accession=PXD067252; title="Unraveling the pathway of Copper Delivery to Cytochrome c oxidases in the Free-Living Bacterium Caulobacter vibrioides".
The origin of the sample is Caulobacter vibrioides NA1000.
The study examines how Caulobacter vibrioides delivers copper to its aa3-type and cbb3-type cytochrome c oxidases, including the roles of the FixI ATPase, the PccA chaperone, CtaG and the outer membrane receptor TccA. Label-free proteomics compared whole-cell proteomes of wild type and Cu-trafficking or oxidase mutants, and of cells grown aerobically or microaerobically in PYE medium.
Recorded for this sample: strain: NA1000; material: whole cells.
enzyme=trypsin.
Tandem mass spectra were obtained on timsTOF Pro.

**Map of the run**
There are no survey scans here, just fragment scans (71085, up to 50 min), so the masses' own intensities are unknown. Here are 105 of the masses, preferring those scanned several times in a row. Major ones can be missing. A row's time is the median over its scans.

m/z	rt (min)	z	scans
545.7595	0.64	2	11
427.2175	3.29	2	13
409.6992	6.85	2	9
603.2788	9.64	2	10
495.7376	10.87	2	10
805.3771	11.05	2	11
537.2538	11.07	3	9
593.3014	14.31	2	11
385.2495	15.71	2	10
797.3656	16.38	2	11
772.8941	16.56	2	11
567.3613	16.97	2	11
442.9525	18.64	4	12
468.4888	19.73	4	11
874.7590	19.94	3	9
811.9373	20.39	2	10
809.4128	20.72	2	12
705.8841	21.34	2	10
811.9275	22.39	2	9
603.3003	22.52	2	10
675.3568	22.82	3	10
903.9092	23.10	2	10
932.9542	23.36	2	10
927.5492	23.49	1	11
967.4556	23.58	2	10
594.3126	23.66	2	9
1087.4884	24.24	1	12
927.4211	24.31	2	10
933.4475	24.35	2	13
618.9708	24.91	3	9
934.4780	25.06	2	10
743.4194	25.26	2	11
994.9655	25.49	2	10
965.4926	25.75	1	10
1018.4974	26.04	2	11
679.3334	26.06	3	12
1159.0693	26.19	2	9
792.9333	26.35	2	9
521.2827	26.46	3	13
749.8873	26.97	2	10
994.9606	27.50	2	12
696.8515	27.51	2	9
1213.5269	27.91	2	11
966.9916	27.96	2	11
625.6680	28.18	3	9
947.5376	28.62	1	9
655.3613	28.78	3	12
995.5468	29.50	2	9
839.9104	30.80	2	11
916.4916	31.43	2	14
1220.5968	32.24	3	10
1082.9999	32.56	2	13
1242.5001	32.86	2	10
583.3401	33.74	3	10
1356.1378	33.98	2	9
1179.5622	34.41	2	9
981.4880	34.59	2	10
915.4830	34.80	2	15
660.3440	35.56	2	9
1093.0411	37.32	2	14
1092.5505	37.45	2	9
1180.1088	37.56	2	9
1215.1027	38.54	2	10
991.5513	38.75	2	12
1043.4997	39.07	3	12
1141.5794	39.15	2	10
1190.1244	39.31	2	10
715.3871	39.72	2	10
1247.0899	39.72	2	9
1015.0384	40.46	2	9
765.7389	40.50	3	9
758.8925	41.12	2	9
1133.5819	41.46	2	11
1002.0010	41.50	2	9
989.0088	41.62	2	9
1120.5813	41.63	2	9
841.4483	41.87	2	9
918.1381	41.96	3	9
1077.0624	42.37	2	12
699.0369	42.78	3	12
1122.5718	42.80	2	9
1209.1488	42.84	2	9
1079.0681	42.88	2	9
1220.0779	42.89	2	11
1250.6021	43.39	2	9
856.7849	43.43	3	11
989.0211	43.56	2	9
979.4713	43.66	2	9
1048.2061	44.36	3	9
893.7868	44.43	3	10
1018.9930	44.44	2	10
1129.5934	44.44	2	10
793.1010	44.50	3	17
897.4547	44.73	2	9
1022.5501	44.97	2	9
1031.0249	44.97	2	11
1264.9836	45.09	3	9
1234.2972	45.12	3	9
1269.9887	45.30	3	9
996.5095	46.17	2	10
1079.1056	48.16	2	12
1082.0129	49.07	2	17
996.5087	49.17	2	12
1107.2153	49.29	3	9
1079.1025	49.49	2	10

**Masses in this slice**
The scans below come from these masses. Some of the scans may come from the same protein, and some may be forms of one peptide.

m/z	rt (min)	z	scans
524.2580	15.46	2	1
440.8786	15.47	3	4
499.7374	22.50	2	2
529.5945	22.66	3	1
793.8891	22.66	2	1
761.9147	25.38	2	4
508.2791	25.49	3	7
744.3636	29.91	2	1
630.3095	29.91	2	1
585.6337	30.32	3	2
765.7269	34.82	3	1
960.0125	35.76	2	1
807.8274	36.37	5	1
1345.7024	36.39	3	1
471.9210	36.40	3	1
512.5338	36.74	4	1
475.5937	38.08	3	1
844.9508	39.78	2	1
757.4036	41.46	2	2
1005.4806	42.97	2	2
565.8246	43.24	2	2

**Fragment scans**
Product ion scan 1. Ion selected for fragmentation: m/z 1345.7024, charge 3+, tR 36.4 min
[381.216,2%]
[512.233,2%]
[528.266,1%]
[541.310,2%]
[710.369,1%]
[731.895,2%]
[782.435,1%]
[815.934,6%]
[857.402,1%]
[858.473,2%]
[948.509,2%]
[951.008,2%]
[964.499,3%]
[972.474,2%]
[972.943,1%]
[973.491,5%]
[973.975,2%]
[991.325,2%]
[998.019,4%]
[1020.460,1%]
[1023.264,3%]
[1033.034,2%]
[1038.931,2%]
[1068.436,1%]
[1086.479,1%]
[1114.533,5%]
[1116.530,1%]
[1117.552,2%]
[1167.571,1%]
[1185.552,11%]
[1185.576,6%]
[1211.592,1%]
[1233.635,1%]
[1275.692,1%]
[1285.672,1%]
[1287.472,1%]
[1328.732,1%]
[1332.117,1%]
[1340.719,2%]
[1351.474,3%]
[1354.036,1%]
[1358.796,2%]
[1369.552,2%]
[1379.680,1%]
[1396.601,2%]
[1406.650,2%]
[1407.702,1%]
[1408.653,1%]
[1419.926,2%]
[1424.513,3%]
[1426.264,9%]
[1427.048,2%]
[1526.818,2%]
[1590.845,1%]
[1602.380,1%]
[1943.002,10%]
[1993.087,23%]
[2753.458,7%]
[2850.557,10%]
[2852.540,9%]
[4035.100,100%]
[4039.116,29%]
Ions assigned:
y14++	731.895
y16++	815.934
y19++	948.509
y20+	1993.087
y27++	1328.732
y28+	2753.458
y29+	2850.557
b5+	528.266
b10+	1114.533
b11+	1185.552
b13+	1379.680
b4-H2O+	381.216
b7-H2O+	710.369
b11-H2O+	1167.571
b32-H2O++	1590.845
prec+	4035.100
Proposed sequence: AVEVETVEQEAPPPAPVVEAPPPAPAPVAETKPAEPQAPK
Probability correct: 60%

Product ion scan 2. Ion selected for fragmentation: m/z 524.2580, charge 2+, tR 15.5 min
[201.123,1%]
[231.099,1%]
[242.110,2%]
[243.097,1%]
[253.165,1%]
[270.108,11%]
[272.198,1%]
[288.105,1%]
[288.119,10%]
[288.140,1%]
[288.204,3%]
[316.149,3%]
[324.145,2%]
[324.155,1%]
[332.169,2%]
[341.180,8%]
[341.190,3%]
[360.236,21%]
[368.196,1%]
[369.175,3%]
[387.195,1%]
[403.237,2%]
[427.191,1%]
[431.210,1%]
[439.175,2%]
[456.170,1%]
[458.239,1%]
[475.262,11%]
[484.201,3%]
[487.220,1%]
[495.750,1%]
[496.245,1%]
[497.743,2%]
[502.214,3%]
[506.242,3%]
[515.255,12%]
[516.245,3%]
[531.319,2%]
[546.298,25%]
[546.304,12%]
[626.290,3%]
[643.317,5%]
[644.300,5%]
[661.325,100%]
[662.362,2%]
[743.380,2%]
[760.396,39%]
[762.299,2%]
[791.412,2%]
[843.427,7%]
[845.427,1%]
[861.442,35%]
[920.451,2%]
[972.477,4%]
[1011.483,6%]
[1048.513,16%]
Ions assigned:
y3+	360.236
y4+	475.262
y5+	546.298
y6+	661.325
y7+	760.396
y8+	861.442
y9++	495.750
b3+	288.119
b5+	502.214
y4-NH3+	458.239
y6-H2O+	643.317
y6-NH3+	644.300
y8-H2O+	843.427
y9-H2O+	972.477
b3-H2O+	270.108
b4-H2O+	369.175
b5-H2O+	484.201
prec-H2O++	515.255
internal-TV	201.123
internal-ET	231.099
internal-TVD	316.149
Proposed sequence: GETVDADGKR
Probability correct: 99%

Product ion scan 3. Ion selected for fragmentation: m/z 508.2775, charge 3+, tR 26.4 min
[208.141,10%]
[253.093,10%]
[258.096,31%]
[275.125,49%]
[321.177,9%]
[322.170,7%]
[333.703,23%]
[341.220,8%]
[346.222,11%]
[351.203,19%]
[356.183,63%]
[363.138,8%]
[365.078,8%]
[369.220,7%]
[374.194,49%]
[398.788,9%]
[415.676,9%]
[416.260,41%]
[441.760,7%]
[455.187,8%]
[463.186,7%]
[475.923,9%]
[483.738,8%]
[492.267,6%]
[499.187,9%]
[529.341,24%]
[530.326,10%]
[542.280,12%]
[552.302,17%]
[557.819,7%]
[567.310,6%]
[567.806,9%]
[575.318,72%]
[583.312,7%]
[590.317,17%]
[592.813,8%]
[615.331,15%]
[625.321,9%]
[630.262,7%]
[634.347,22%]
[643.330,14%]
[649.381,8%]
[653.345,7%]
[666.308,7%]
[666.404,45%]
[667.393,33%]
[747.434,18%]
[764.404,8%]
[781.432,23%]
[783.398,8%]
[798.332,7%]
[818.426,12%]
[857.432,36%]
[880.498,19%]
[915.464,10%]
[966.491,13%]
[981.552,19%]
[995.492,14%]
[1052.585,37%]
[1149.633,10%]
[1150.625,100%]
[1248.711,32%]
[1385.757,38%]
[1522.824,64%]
Ions assigned:
y3+	416.260
y4+	529.341
y5+	666.404
y5++	333.703
y6+	781.432
y7+	880.498
y8+	981.552
y9+	1052.585
y10+	1149.633
y10++	575.318
y11+	1248.711
y12+	1385.757
b2+	275.125
b3+	374.194
b5+	542.280
b6+	643.330
b6++	322.170
b8+	857.432
y5-NH3+	649.381
y6-NH3+	764.404
b3-H2O+	356.183
b6-H2O+	625.321
a6+	615.331
prec+	1522.824
internal-DH	253.093
Proposed sequence: HHVPATVDHIIQR
Probability correct: 99%

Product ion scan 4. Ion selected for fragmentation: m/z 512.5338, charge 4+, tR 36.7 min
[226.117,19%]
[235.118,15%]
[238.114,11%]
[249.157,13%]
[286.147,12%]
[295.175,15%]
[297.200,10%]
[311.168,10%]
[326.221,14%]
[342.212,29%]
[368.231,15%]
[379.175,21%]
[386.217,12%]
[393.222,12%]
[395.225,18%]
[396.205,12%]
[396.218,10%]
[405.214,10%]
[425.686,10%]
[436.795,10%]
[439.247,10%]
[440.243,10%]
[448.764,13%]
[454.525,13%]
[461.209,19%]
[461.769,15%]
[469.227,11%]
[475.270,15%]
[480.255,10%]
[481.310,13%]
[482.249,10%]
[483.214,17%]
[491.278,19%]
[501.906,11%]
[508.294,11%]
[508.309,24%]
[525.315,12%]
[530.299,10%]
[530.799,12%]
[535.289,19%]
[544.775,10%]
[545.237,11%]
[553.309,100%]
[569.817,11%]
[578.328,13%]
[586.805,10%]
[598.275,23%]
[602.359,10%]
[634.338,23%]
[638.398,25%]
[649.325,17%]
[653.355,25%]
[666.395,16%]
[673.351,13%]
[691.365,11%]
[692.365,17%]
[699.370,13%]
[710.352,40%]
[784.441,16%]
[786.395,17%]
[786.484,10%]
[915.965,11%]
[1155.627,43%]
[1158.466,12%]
Ions assigned:
y3+	395.225
y4+	508.309
y9+	1155.627
y11++	691.365
b4+	342.212
b7+	553.309
b8+	666.395
b18+++	634.338
y4-NH3+	491.278
y5-H2O+	653.355
y17-NH3++	915.965
b7-H2O+	535.289
a7+	525.315
a8+	638.398
internal-APG	226.117
internal-AAAP	311.168
internal-PEPHH	598.275
Proposed sequence: KAAAPGGLPEPHHLYITFK
Probability correct: 90%

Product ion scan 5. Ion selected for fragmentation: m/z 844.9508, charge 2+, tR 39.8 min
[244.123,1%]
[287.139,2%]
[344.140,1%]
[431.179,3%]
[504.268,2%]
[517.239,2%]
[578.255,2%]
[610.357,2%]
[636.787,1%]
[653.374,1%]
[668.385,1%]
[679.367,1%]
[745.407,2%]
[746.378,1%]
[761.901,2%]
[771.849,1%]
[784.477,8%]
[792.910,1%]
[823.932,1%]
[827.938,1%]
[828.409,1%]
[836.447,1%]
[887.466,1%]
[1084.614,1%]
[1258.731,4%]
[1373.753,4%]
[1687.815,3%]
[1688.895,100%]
Ions assigned:
y7+	784.477
y11+	1258.731
y12+	1373.753
b4+	431.179
y6-NH3+	668.385
y14-NH3++	792.910
prec-NH3++	836.447
prec+	1688.895
Proposed sequence: SIDDLFVDVPVSARR
Probability correct: 60%

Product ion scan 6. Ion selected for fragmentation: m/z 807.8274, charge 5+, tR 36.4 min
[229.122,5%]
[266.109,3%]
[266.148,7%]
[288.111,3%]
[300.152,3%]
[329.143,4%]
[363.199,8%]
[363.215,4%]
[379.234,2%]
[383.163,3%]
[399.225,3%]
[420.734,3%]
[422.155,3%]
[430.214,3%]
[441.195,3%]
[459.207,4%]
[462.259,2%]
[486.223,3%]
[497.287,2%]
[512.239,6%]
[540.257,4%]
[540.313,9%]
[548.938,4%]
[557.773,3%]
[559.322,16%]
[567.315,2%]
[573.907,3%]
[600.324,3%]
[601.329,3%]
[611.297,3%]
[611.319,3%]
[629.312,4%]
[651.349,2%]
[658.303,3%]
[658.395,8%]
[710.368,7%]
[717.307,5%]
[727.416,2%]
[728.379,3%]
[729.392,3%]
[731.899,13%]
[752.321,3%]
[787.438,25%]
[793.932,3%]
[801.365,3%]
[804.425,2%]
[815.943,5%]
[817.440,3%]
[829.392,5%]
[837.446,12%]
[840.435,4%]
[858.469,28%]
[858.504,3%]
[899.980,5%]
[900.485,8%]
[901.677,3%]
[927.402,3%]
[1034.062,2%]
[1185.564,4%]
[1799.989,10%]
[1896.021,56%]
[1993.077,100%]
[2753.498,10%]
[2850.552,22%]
Ions assigned:
y5+	540.313
y8+	837.446
y14++	731.899
y16++	815.943
y18++	899.980
y18+++	600.324
y19+	1896.021
y20+	1993.077
y28+	2753.498
y29+	2850.552
b3+	300.152
b4+	399.225
b6+	629.312
b7+	728.379
b11+	1185.564
y6-H2O+	651.349
b6-H2O+	611.297
b7-H2O+	710.368
prec-NH3^5	804.425
internal-APP	266.148
internal-QEA	329.143
internal-EVET	459.207
internal-PPPAPV	559.322
y18++ isotope	900.485
Proposed sequence: AVEVETVEQEAPPPAPVVEAPPPAPAPVAETKPAEPQAPK
Probability correct: 90%

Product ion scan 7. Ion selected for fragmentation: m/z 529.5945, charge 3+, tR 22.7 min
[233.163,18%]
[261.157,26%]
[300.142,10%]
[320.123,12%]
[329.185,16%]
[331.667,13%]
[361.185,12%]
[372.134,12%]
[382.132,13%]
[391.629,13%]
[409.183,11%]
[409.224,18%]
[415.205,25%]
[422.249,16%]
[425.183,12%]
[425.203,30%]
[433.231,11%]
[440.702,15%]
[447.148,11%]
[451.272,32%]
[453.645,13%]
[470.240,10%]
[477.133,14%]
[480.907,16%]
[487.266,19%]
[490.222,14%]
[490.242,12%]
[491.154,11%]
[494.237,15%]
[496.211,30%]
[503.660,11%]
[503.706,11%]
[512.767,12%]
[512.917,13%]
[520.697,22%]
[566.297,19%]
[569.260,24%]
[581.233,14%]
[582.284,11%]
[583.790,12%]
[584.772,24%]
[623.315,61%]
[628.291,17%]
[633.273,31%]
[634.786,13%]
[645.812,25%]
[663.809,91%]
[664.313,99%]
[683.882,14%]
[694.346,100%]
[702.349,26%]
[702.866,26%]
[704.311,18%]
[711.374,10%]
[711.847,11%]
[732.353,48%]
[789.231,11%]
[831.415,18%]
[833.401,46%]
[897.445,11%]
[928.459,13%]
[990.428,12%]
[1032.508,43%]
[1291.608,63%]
Ions assigned:
y3+	451.272
y4+	566.297
y5+	623.315
y6+	694.346
y7+	831.415
y10++	584.772
y11++	628.291
y12++	663.809
b2+	261.157
y13-NH3++	711.847
a2+	233.163
internal-EAHA	409.183
y12++ isotope	664.313
Proposed sequence: FIASHEAHAGDLYR
Probability correct: 99%

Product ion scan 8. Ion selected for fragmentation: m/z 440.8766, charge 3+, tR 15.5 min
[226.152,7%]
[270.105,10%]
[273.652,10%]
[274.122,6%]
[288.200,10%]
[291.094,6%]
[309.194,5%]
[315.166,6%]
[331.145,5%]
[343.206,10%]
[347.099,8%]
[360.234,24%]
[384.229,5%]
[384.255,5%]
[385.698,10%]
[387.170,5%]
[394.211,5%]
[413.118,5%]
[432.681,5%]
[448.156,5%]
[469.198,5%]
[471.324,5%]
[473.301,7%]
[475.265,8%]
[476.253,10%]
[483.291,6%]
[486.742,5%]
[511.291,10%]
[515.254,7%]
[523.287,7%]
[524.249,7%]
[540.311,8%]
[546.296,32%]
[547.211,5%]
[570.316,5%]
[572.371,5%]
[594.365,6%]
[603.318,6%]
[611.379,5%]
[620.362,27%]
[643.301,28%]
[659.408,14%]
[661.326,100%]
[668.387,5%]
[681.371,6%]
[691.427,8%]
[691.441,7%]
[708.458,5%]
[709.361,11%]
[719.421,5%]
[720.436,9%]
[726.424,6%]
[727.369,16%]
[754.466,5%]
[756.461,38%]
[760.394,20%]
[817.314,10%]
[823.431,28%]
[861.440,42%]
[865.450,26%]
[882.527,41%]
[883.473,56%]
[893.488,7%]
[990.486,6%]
Relative to scan 2, the neutral mass is about 273.11 Da heavier. The peaks in common include that scan's y3+, y4+, y5+, y6+, y7+ and y8+.
Ions assigned:
y3+	360.234
y4+	475.265
y5+	546.296
y5++	273.652
y6+	661.326
y7+	760.394
y8+	861.440
y9+	990.486
y10++	524.249
b2+	274.122
b3+	331.145
y3-NH3+	343.206
y9-H2O++	486.742
y10-H2O++	515.254
internal-C[Carbamidomethyl]GE	347.099
Proposed sequence: LC[Carbamidomethyl]GETVDADGKR
Probability correct: 99%

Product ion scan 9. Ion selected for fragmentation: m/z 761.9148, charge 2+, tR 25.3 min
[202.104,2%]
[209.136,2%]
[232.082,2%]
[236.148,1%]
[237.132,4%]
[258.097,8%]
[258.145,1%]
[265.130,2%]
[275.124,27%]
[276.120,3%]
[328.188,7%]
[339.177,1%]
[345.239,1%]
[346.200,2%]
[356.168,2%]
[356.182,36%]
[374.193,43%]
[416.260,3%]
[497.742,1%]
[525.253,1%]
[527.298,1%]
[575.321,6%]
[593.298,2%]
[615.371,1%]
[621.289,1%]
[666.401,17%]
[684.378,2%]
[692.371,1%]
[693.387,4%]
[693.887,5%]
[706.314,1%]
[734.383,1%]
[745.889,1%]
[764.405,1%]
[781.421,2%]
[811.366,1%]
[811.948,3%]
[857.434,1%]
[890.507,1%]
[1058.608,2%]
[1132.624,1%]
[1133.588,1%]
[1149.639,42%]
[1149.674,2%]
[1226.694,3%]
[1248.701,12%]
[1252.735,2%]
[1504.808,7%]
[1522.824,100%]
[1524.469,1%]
The same neutral mass as scan 3, at another charge. The peaks in common include that scan's b3+, b8+, y3+, y5+, y6+, y10+, y10++ and y11+.
Ions assigned:
y3+	416.260
y5+	666.401
y6+	781.421
y10+	1149.639
y10++	575.321
y11+	1248.701
y12++	693.387
b2+	275.124
b3+	374.193
b8+	857.434
b9++	497.742
y6-NH3+	764.405
y10-NH3+	1132.624
y12-H2O++	684.378
b3-H2O+	356.182
a3+	346.200
prec+	1522.824
internal-HV	237.132
y12++ isotope	693.887
Proposed sequence: HHVPATVDHIIQR
Probability correct: 99%

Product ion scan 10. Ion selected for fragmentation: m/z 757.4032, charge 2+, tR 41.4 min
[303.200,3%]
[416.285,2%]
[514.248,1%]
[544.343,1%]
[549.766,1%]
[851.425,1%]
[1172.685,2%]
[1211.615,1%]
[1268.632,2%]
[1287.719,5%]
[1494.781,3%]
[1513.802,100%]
Ions assigned:
y3+	303.200
y4+	416.285
y6+	544.343
y11+	1172.685
y12+	1287.719
b9++	514.248
b10++	549.766
b11+	1211.615
b12+	1268.632
prec+	1513.802
Proposed sequence: PEDRVEMLGAIGVK
Probability correct: 99%

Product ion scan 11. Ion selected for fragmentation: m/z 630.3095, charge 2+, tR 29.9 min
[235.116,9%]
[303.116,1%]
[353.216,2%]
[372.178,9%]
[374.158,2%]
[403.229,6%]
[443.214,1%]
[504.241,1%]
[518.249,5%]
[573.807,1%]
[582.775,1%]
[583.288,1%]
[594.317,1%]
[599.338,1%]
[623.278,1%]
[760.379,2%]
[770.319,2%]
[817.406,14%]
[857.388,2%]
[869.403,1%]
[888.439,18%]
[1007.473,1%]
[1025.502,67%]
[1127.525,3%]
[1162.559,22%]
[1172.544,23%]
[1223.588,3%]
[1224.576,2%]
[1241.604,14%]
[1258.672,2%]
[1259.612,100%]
Ions assigned:
y3+	403.229
y4+	518.249
y6+	760.379
y7+	817.406
y8+	888.439
y9+	1025.502
y10+	1162.559
b2+	235.116
b3+	372.178
b4+	443.214
b8+	857.388
y9-H2O++	504.241
prec+	1259.612
Proposed sequence: PHHAGELDVER
Probability correct: 99%

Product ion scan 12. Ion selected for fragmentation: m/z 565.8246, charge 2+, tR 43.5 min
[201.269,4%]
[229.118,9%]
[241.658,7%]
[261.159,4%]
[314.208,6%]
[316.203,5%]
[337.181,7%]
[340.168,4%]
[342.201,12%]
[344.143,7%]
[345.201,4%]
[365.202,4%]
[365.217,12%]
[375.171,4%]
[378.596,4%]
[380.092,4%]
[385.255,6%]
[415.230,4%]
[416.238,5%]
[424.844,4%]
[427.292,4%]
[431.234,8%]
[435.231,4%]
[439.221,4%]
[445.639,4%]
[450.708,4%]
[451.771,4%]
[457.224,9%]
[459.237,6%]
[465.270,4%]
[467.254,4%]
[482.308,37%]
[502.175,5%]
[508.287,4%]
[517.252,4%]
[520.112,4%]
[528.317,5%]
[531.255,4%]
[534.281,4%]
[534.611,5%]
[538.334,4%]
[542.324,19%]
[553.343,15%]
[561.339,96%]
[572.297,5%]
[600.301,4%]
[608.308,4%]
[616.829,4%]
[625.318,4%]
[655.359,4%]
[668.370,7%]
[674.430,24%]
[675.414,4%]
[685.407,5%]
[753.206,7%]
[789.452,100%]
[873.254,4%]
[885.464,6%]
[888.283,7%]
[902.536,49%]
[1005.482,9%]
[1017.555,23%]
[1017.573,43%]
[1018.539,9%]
Ions assigned:
y3+	365.217
y5+	561.339
y6+	674.430
y7+	789.452
y8+	902.536
y8++	451.771
y9+	1017.555
b2+	229.118
b3+	342.201
b4+	457.224
b4-H2O+	439.221
a3+	314.208
internal-DID	344.143
internal-PVFA	415.230
Proposed sequence: LDIDIPVFAK
Probability correct: 99%

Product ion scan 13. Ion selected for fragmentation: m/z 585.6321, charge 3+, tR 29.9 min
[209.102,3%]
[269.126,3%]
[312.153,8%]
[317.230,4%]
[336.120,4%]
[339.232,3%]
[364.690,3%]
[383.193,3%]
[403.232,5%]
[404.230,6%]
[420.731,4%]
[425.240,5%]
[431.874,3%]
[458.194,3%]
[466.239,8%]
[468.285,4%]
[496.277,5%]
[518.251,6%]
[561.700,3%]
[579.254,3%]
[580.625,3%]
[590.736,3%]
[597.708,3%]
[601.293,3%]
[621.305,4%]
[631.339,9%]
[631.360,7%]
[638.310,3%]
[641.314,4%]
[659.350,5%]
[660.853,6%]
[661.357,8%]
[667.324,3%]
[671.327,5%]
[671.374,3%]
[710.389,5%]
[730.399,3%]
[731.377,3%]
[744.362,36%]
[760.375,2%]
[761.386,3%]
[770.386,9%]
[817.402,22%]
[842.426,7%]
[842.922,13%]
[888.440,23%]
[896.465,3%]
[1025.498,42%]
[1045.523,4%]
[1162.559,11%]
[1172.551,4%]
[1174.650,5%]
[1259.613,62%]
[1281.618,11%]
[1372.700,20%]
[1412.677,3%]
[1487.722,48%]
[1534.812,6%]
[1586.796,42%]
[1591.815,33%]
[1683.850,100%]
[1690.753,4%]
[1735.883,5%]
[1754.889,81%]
Against scan 11, this peptide measures about 495.27 Da heavier. The peaks in common include that scan's y3+, y4+, y6+, y7+, y8+, y9+ and y10+. Moved by the same mass: that scan's b2+ to 730.399 (b7+ here).
Ions assigned:
y3+	403.232
y4+	518.251
y5+	631.339
y6+	760.375
y7+	817.402
y8+	888.440
y9+	1025.498
y10+	1162.559
y11+	1259.613
y12+	1372.700
y13+	1487.722
y13++	744.362
y14+	1586.796
y15+	1683.850
y15++	842.426
b4+	383.193
b5+	496.277
b7+	730.399
y11-H2O++	621.305
a5+	468.285
prec+	1754.889
internal-HA	209.102
internal-PVD	312.153
internal-PVDL	425.240
internal-PVDLPH	659.350
y15++ isotope	842.922
Proposed sequence: APVDLPHHAGELDVER
Probability correct: 99%

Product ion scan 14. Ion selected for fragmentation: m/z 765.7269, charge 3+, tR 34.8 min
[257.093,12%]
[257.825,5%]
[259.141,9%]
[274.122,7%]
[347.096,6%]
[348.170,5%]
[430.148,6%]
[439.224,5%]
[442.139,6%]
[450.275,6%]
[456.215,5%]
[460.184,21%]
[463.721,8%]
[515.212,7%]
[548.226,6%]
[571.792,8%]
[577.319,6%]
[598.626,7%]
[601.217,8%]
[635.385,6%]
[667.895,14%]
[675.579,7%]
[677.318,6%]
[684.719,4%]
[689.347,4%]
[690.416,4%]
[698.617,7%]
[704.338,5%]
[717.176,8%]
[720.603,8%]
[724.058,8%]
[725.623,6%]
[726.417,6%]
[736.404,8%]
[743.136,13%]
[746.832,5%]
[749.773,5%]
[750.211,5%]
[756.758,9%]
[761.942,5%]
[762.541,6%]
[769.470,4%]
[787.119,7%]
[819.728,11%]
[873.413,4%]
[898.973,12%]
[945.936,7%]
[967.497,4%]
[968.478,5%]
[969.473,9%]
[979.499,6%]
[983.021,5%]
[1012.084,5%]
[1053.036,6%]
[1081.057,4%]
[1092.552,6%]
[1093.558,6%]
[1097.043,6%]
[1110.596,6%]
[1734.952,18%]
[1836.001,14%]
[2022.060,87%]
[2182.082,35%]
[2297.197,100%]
Compared with scan 8, this peptide measures about 974.55 Da heavier. Recurring here: scan 8's b2+. Shifted by that mass: scan 8's y7+ to 1734.952 (y16+ here), y8+ to 1836.001 (y17+ here).
Ions assigned:
y5+	577.319
y6+	690.416
y12++	667.895
y16+	1734.952
y17+	1836.001
y18++	983.021
y19+	2022.060
y20+	2182.082
b2+	274.122
b4+	460.184
y2-NH3+	259.141
Proposed sequence: LC[Carbamidomethyl]GETVDADGKRGFVLTLSTR
Probability correct: 90%

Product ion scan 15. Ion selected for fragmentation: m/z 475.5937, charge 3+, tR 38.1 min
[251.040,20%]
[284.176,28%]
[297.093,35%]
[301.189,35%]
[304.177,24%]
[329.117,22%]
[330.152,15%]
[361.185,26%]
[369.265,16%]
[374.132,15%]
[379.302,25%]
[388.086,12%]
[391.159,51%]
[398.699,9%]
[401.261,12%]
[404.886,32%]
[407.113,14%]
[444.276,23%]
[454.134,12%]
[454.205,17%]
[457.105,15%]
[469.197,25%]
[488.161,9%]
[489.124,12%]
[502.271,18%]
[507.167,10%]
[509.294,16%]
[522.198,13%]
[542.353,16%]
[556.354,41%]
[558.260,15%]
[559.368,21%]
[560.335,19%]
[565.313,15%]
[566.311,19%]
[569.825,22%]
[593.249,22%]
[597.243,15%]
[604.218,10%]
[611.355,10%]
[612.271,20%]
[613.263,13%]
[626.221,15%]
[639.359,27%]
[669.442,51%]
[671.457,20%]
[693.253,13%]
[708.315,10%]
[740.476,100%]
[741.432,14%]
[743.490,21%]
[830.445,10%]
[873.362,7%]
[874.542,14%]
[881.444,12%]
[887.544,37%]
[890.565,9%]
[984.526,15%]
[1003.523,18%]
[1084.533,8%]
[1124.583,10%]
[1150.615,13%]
Ions assigned:
y3+	301.189
y5+	556.354
y6+	669.442
y7+	740.476
y8+	887.544
y8++	444.276
y11++	639.359
b9+	1124.583
internal-FNE	391.159
Proposed sequence: FFNEFAIRVPGK
Probability correct: 99%

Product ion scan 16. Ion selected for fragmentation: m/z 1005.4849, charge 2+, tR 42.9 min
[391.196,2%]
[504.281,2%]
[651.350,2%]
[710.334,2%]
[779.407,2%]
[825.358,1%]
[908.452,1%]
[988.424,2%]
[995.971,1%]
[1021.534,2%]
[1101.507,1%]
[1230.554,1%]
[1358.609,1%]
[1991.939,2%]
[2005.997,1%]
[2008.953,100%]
Ions assigned: nothing assigned
Proposed sequence: no confident match
Seems to contain ions of: FKDIFQEIYDAEYAEK (2+, m/z 1004.98): b3+ 391.196, b4+ 504.281, b5+ 651.350, y6+ 710.334, b6+ 779.407, y7+ 825.358, b7+ 908.452, y8+ 988.424, b8+ 1021.534, y9+ 1101.507, y10+ 1230.554, y11+ 1358.609

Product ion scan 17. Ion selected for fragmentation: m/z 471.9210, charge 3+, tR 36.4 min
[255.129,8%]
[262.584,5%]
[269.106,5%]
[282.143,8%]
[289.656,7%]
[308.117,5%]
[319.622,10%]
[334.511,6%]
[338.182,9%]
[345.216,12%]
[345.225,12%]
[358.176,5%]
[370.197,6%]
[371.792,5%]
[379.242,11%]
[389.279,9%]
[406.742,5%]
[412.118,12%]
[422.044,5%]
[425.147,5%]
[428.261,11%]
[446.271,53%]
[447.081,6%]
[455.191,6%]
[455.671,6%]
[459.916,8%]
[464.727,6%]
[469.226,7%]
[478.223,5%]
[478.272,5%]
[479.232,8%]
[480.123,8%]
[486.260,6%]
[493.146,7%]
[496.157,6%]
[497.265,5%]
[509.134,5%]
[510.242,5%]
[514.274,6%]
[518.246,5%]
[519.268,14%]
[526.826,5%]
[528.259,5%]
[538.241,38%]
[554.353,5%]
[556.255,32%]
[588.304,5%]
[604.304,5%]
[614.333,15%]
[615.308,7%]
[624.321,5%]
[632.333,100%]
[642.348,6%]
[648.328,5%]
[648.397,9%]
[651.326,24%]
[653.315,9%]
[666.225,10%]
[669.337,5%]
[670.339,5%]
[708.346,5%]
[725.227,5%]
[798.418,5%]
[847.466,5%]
Ions assigned:
y3+	345.225
y4+	446.271
y6+	632.333
b3+	338.182
b4+	469.226
b5+	556.255
b6+	669.337
y4-H2O+	428.261
y6-NH3+	615.308
b5-H2O+	538.241
b6-H2O+	651.326
a5+	528.259
internal-HM	269.106
Proposed sequence: SIHMSLLGETGLR
Probability correct: 99%

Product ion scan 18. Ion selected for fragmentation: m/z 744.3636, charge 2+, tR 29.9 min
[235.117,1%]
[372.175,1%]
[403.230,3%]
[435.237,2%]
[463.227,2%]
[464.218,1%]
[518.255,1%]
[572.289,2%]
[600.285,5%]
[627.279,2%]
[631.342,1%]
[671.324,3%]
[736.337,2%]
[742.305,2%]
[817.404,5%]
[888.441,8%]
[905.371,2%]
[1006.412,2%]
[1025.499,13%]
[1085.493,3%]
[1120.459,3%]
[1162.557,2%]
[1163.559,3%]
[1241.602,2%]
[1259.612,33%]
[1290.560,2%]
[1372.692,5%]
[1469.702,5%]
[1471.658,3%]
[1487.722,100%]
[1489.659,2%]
Relative to scan 11, this peptide measures about 228.11 Da heavier. The peaks in common include that scan's y3+, y4+, y7+, y8+, y9+ and y10+. Shifted by that mass: scan 11's b2+ to 463.227 (b4+ here), b3+ to 600.285 (b5+ here), b4+ to 671.324 (b6+ here), b8+ to 1085.493 (b10+ here).
Ions assigned:
y3+	403.230
y4+	518.255
y5+	631.342
y7+	817.404
y8+	888.441
y9+	1025.499
y10+	1162.557
y11+	1259.612
y12+	1372.692
b4+	463.227
b5+	600.285
b6+	671.324
b10+	1085.493
y6-NH3++	372.175
y11-H2O+	1241.602
a4+	435.237
a5+	572.289
prec+	1487.722
Proposed sequence: DLPHHAGELDVER
Probability correct: 99%

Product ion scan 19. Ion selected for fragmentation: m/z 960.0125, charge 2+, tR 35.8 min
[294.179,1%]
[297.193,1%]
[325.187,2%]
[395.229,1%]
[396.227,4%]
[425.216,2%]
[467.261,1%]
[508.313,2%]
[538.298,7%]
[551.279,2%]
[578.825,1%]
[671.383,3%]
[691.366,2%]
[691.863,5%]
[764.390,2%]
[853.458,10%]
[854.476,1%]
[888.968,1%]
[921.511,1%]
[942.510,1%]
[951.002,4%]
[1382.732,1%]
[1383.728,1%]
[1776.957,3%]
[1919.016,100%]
Compared with scan 4, the neutral mass is about 128.10 Da lighter. Shared peaks include scan 4's y3+, y4+ and y11++. Moved by the same mass: scan 4's b7+ to 425.216 (b6+ here), b8+ to 538.298 (b7+ here).
Ions assigned:
y2+	294.179
y3+	395.229
y4+	508.313
y5+	671.383
y7+	921.511
y11++	691.366
y15++	853.458
y16+	1776.957
y16++	888.968
b6+	425.216
b7+	538.298
b9+	764.390
prec-H2O++	951.002
prec+	1919.016
internal-PGGL	325.187
internal-PGGLPE	551.279
Proposed sequence: AAAPGGLPEPHHLYITFK
Probability correct: 99%

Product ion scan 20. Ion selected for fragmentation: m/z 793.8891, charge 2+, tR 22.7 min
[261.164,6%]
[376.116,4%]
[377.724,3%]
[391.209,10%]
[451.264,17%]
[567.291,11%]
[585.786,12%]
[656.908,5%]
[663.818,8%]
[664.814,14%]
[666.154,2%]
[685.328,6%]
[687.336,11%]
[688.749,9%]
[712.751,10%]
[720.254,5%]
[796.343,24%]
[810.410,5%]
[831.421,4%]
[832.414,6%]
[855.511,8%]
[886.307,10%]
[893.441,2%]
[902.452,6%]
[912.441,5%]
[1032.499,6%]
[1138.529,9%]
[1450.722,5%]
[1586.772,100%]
Same neutral mass as scan 7, at another charge and at about the same time. Recurring here: that scan's b2+, y3+, y7+ and y12++.
Ions assigned:
y3+	451.264
y7+	831.421
y8+	902.452
y12++	663.818
b2+	261.164
b6+	685.328
b8+	893.441
Proposed sequence: FIASHEAHAGDLYR
Probability correct: 90%

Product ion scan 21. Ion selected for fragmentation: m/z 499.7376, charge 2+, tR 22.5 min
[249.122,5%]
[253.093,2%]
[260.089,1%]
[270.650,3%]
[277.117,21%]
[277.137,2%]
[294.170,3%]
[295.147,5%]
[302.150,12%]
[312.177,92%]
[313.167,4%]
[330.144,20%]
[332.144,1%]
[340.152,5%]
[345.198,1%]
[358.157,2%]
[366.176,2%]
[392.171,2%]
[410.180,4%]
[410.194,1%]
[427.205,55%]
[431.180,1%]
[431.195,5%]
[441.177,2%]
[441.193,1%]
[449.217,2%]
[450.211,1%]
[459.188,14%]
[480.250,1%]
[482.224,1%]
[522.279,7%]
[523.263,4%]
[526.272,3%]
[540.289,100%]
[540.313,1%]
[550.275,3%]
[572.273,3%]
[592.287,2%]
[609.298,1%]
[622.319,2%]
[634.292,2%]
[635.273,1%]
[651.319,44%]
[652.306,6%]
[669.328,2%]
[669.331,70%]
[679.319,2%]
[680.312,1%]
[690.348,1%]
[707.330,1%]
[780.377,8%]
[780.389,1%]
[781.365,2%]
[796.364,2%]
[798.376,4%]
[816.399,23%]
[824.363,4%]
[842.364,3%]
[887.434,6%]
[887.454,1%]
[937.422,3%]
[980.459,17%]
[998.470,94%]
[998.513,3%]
Ions assigned: nothing assigned
Proposed sequence: unidentified

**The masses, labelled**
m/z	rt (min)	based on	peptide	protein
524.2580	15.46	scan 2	GETVDADGKR	gcvPA
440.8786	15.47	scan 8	LC[Carbamidomethyl]GETVDADGKR	gcvPA
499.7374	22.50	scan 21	unlabelled	-
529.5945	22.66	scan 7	FIASHEAHAGDLYR	Nitropropane dioxygenase/trans-enoyl-CoA reductase family (A0A0H3CD75)
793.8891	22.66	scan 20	FIASHEAHAGDLYR	Nitropropane dioxygenase/trans-enoyl-CoA reductase family (A0A0H3CD75)
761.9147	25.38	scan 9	HHVPATVDHIIQR	gcvPA
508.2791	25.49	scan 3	HHVPATVDHIIQR	gcvPA
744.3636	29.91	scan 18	DLPHHAGELDVER	gcvPA
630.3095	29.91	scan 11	PHHAGELDVER	gcvPA
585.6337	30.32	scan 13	APVDLPHHAGELDVER	gcvPA
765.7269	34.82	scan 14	LC[Carbamidomethyl]GETVDADGKRGFVLTLSTR	gcvPA
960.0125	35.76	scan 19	AAAPGGLPEPHHLYITFK	sspB
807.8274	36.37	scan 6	AVEVETVEQEAPPPAPVVEAPPPAPAPVAETKPAEPQAPK	Uncharacterized protein (A0A0H3IA83)
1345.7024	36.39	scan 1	AVEVETVEQEAPPPAPVVEAPPPAPAPVAETKPAEPQAPK (uncertain)	Uncharacterized protein (A0A0H3IA83), if the peptide is right
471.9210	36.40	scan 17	SIHMSLLGETGLR	gcvPA
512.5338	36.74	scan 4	KAAAPGGLPEPHHLYITFK	sspB
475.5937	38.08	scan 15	FFNEFAIRVPGK	gcvPA
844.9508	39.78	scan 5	SIDDLFVDVPVSARR (uncertain)	gcvPA, if the peptide is right
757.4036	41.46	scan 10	PEDRVEMLGAIGVK	gcvPA
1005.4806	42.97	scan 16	unlabelled	-
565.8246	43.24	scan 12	LDIDIPVFAK	gcvPA

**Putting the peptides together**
- Scans 2, 3, 8, 9, 10, 11, 12, 13, 14, 15, 17 and 18: 11 peptides of Probable glycine dehydrogenase (decarboxylating) subunit 1 (gcvPA, B8H4V4). These scans cover residues 8-21, 38-53, 79-91, 292-312, 337-349, 379-390 and 431-440 of its 448 residues. Scan 5 may belong here too.
- Scans 4 and 19: 2 peptides of Adapter for ClpXP proteolysis of tmRNA-tagged proteins SspB (sspB, A0A0H3C8F2). These scans cover residues 31-49 of its 162 residues.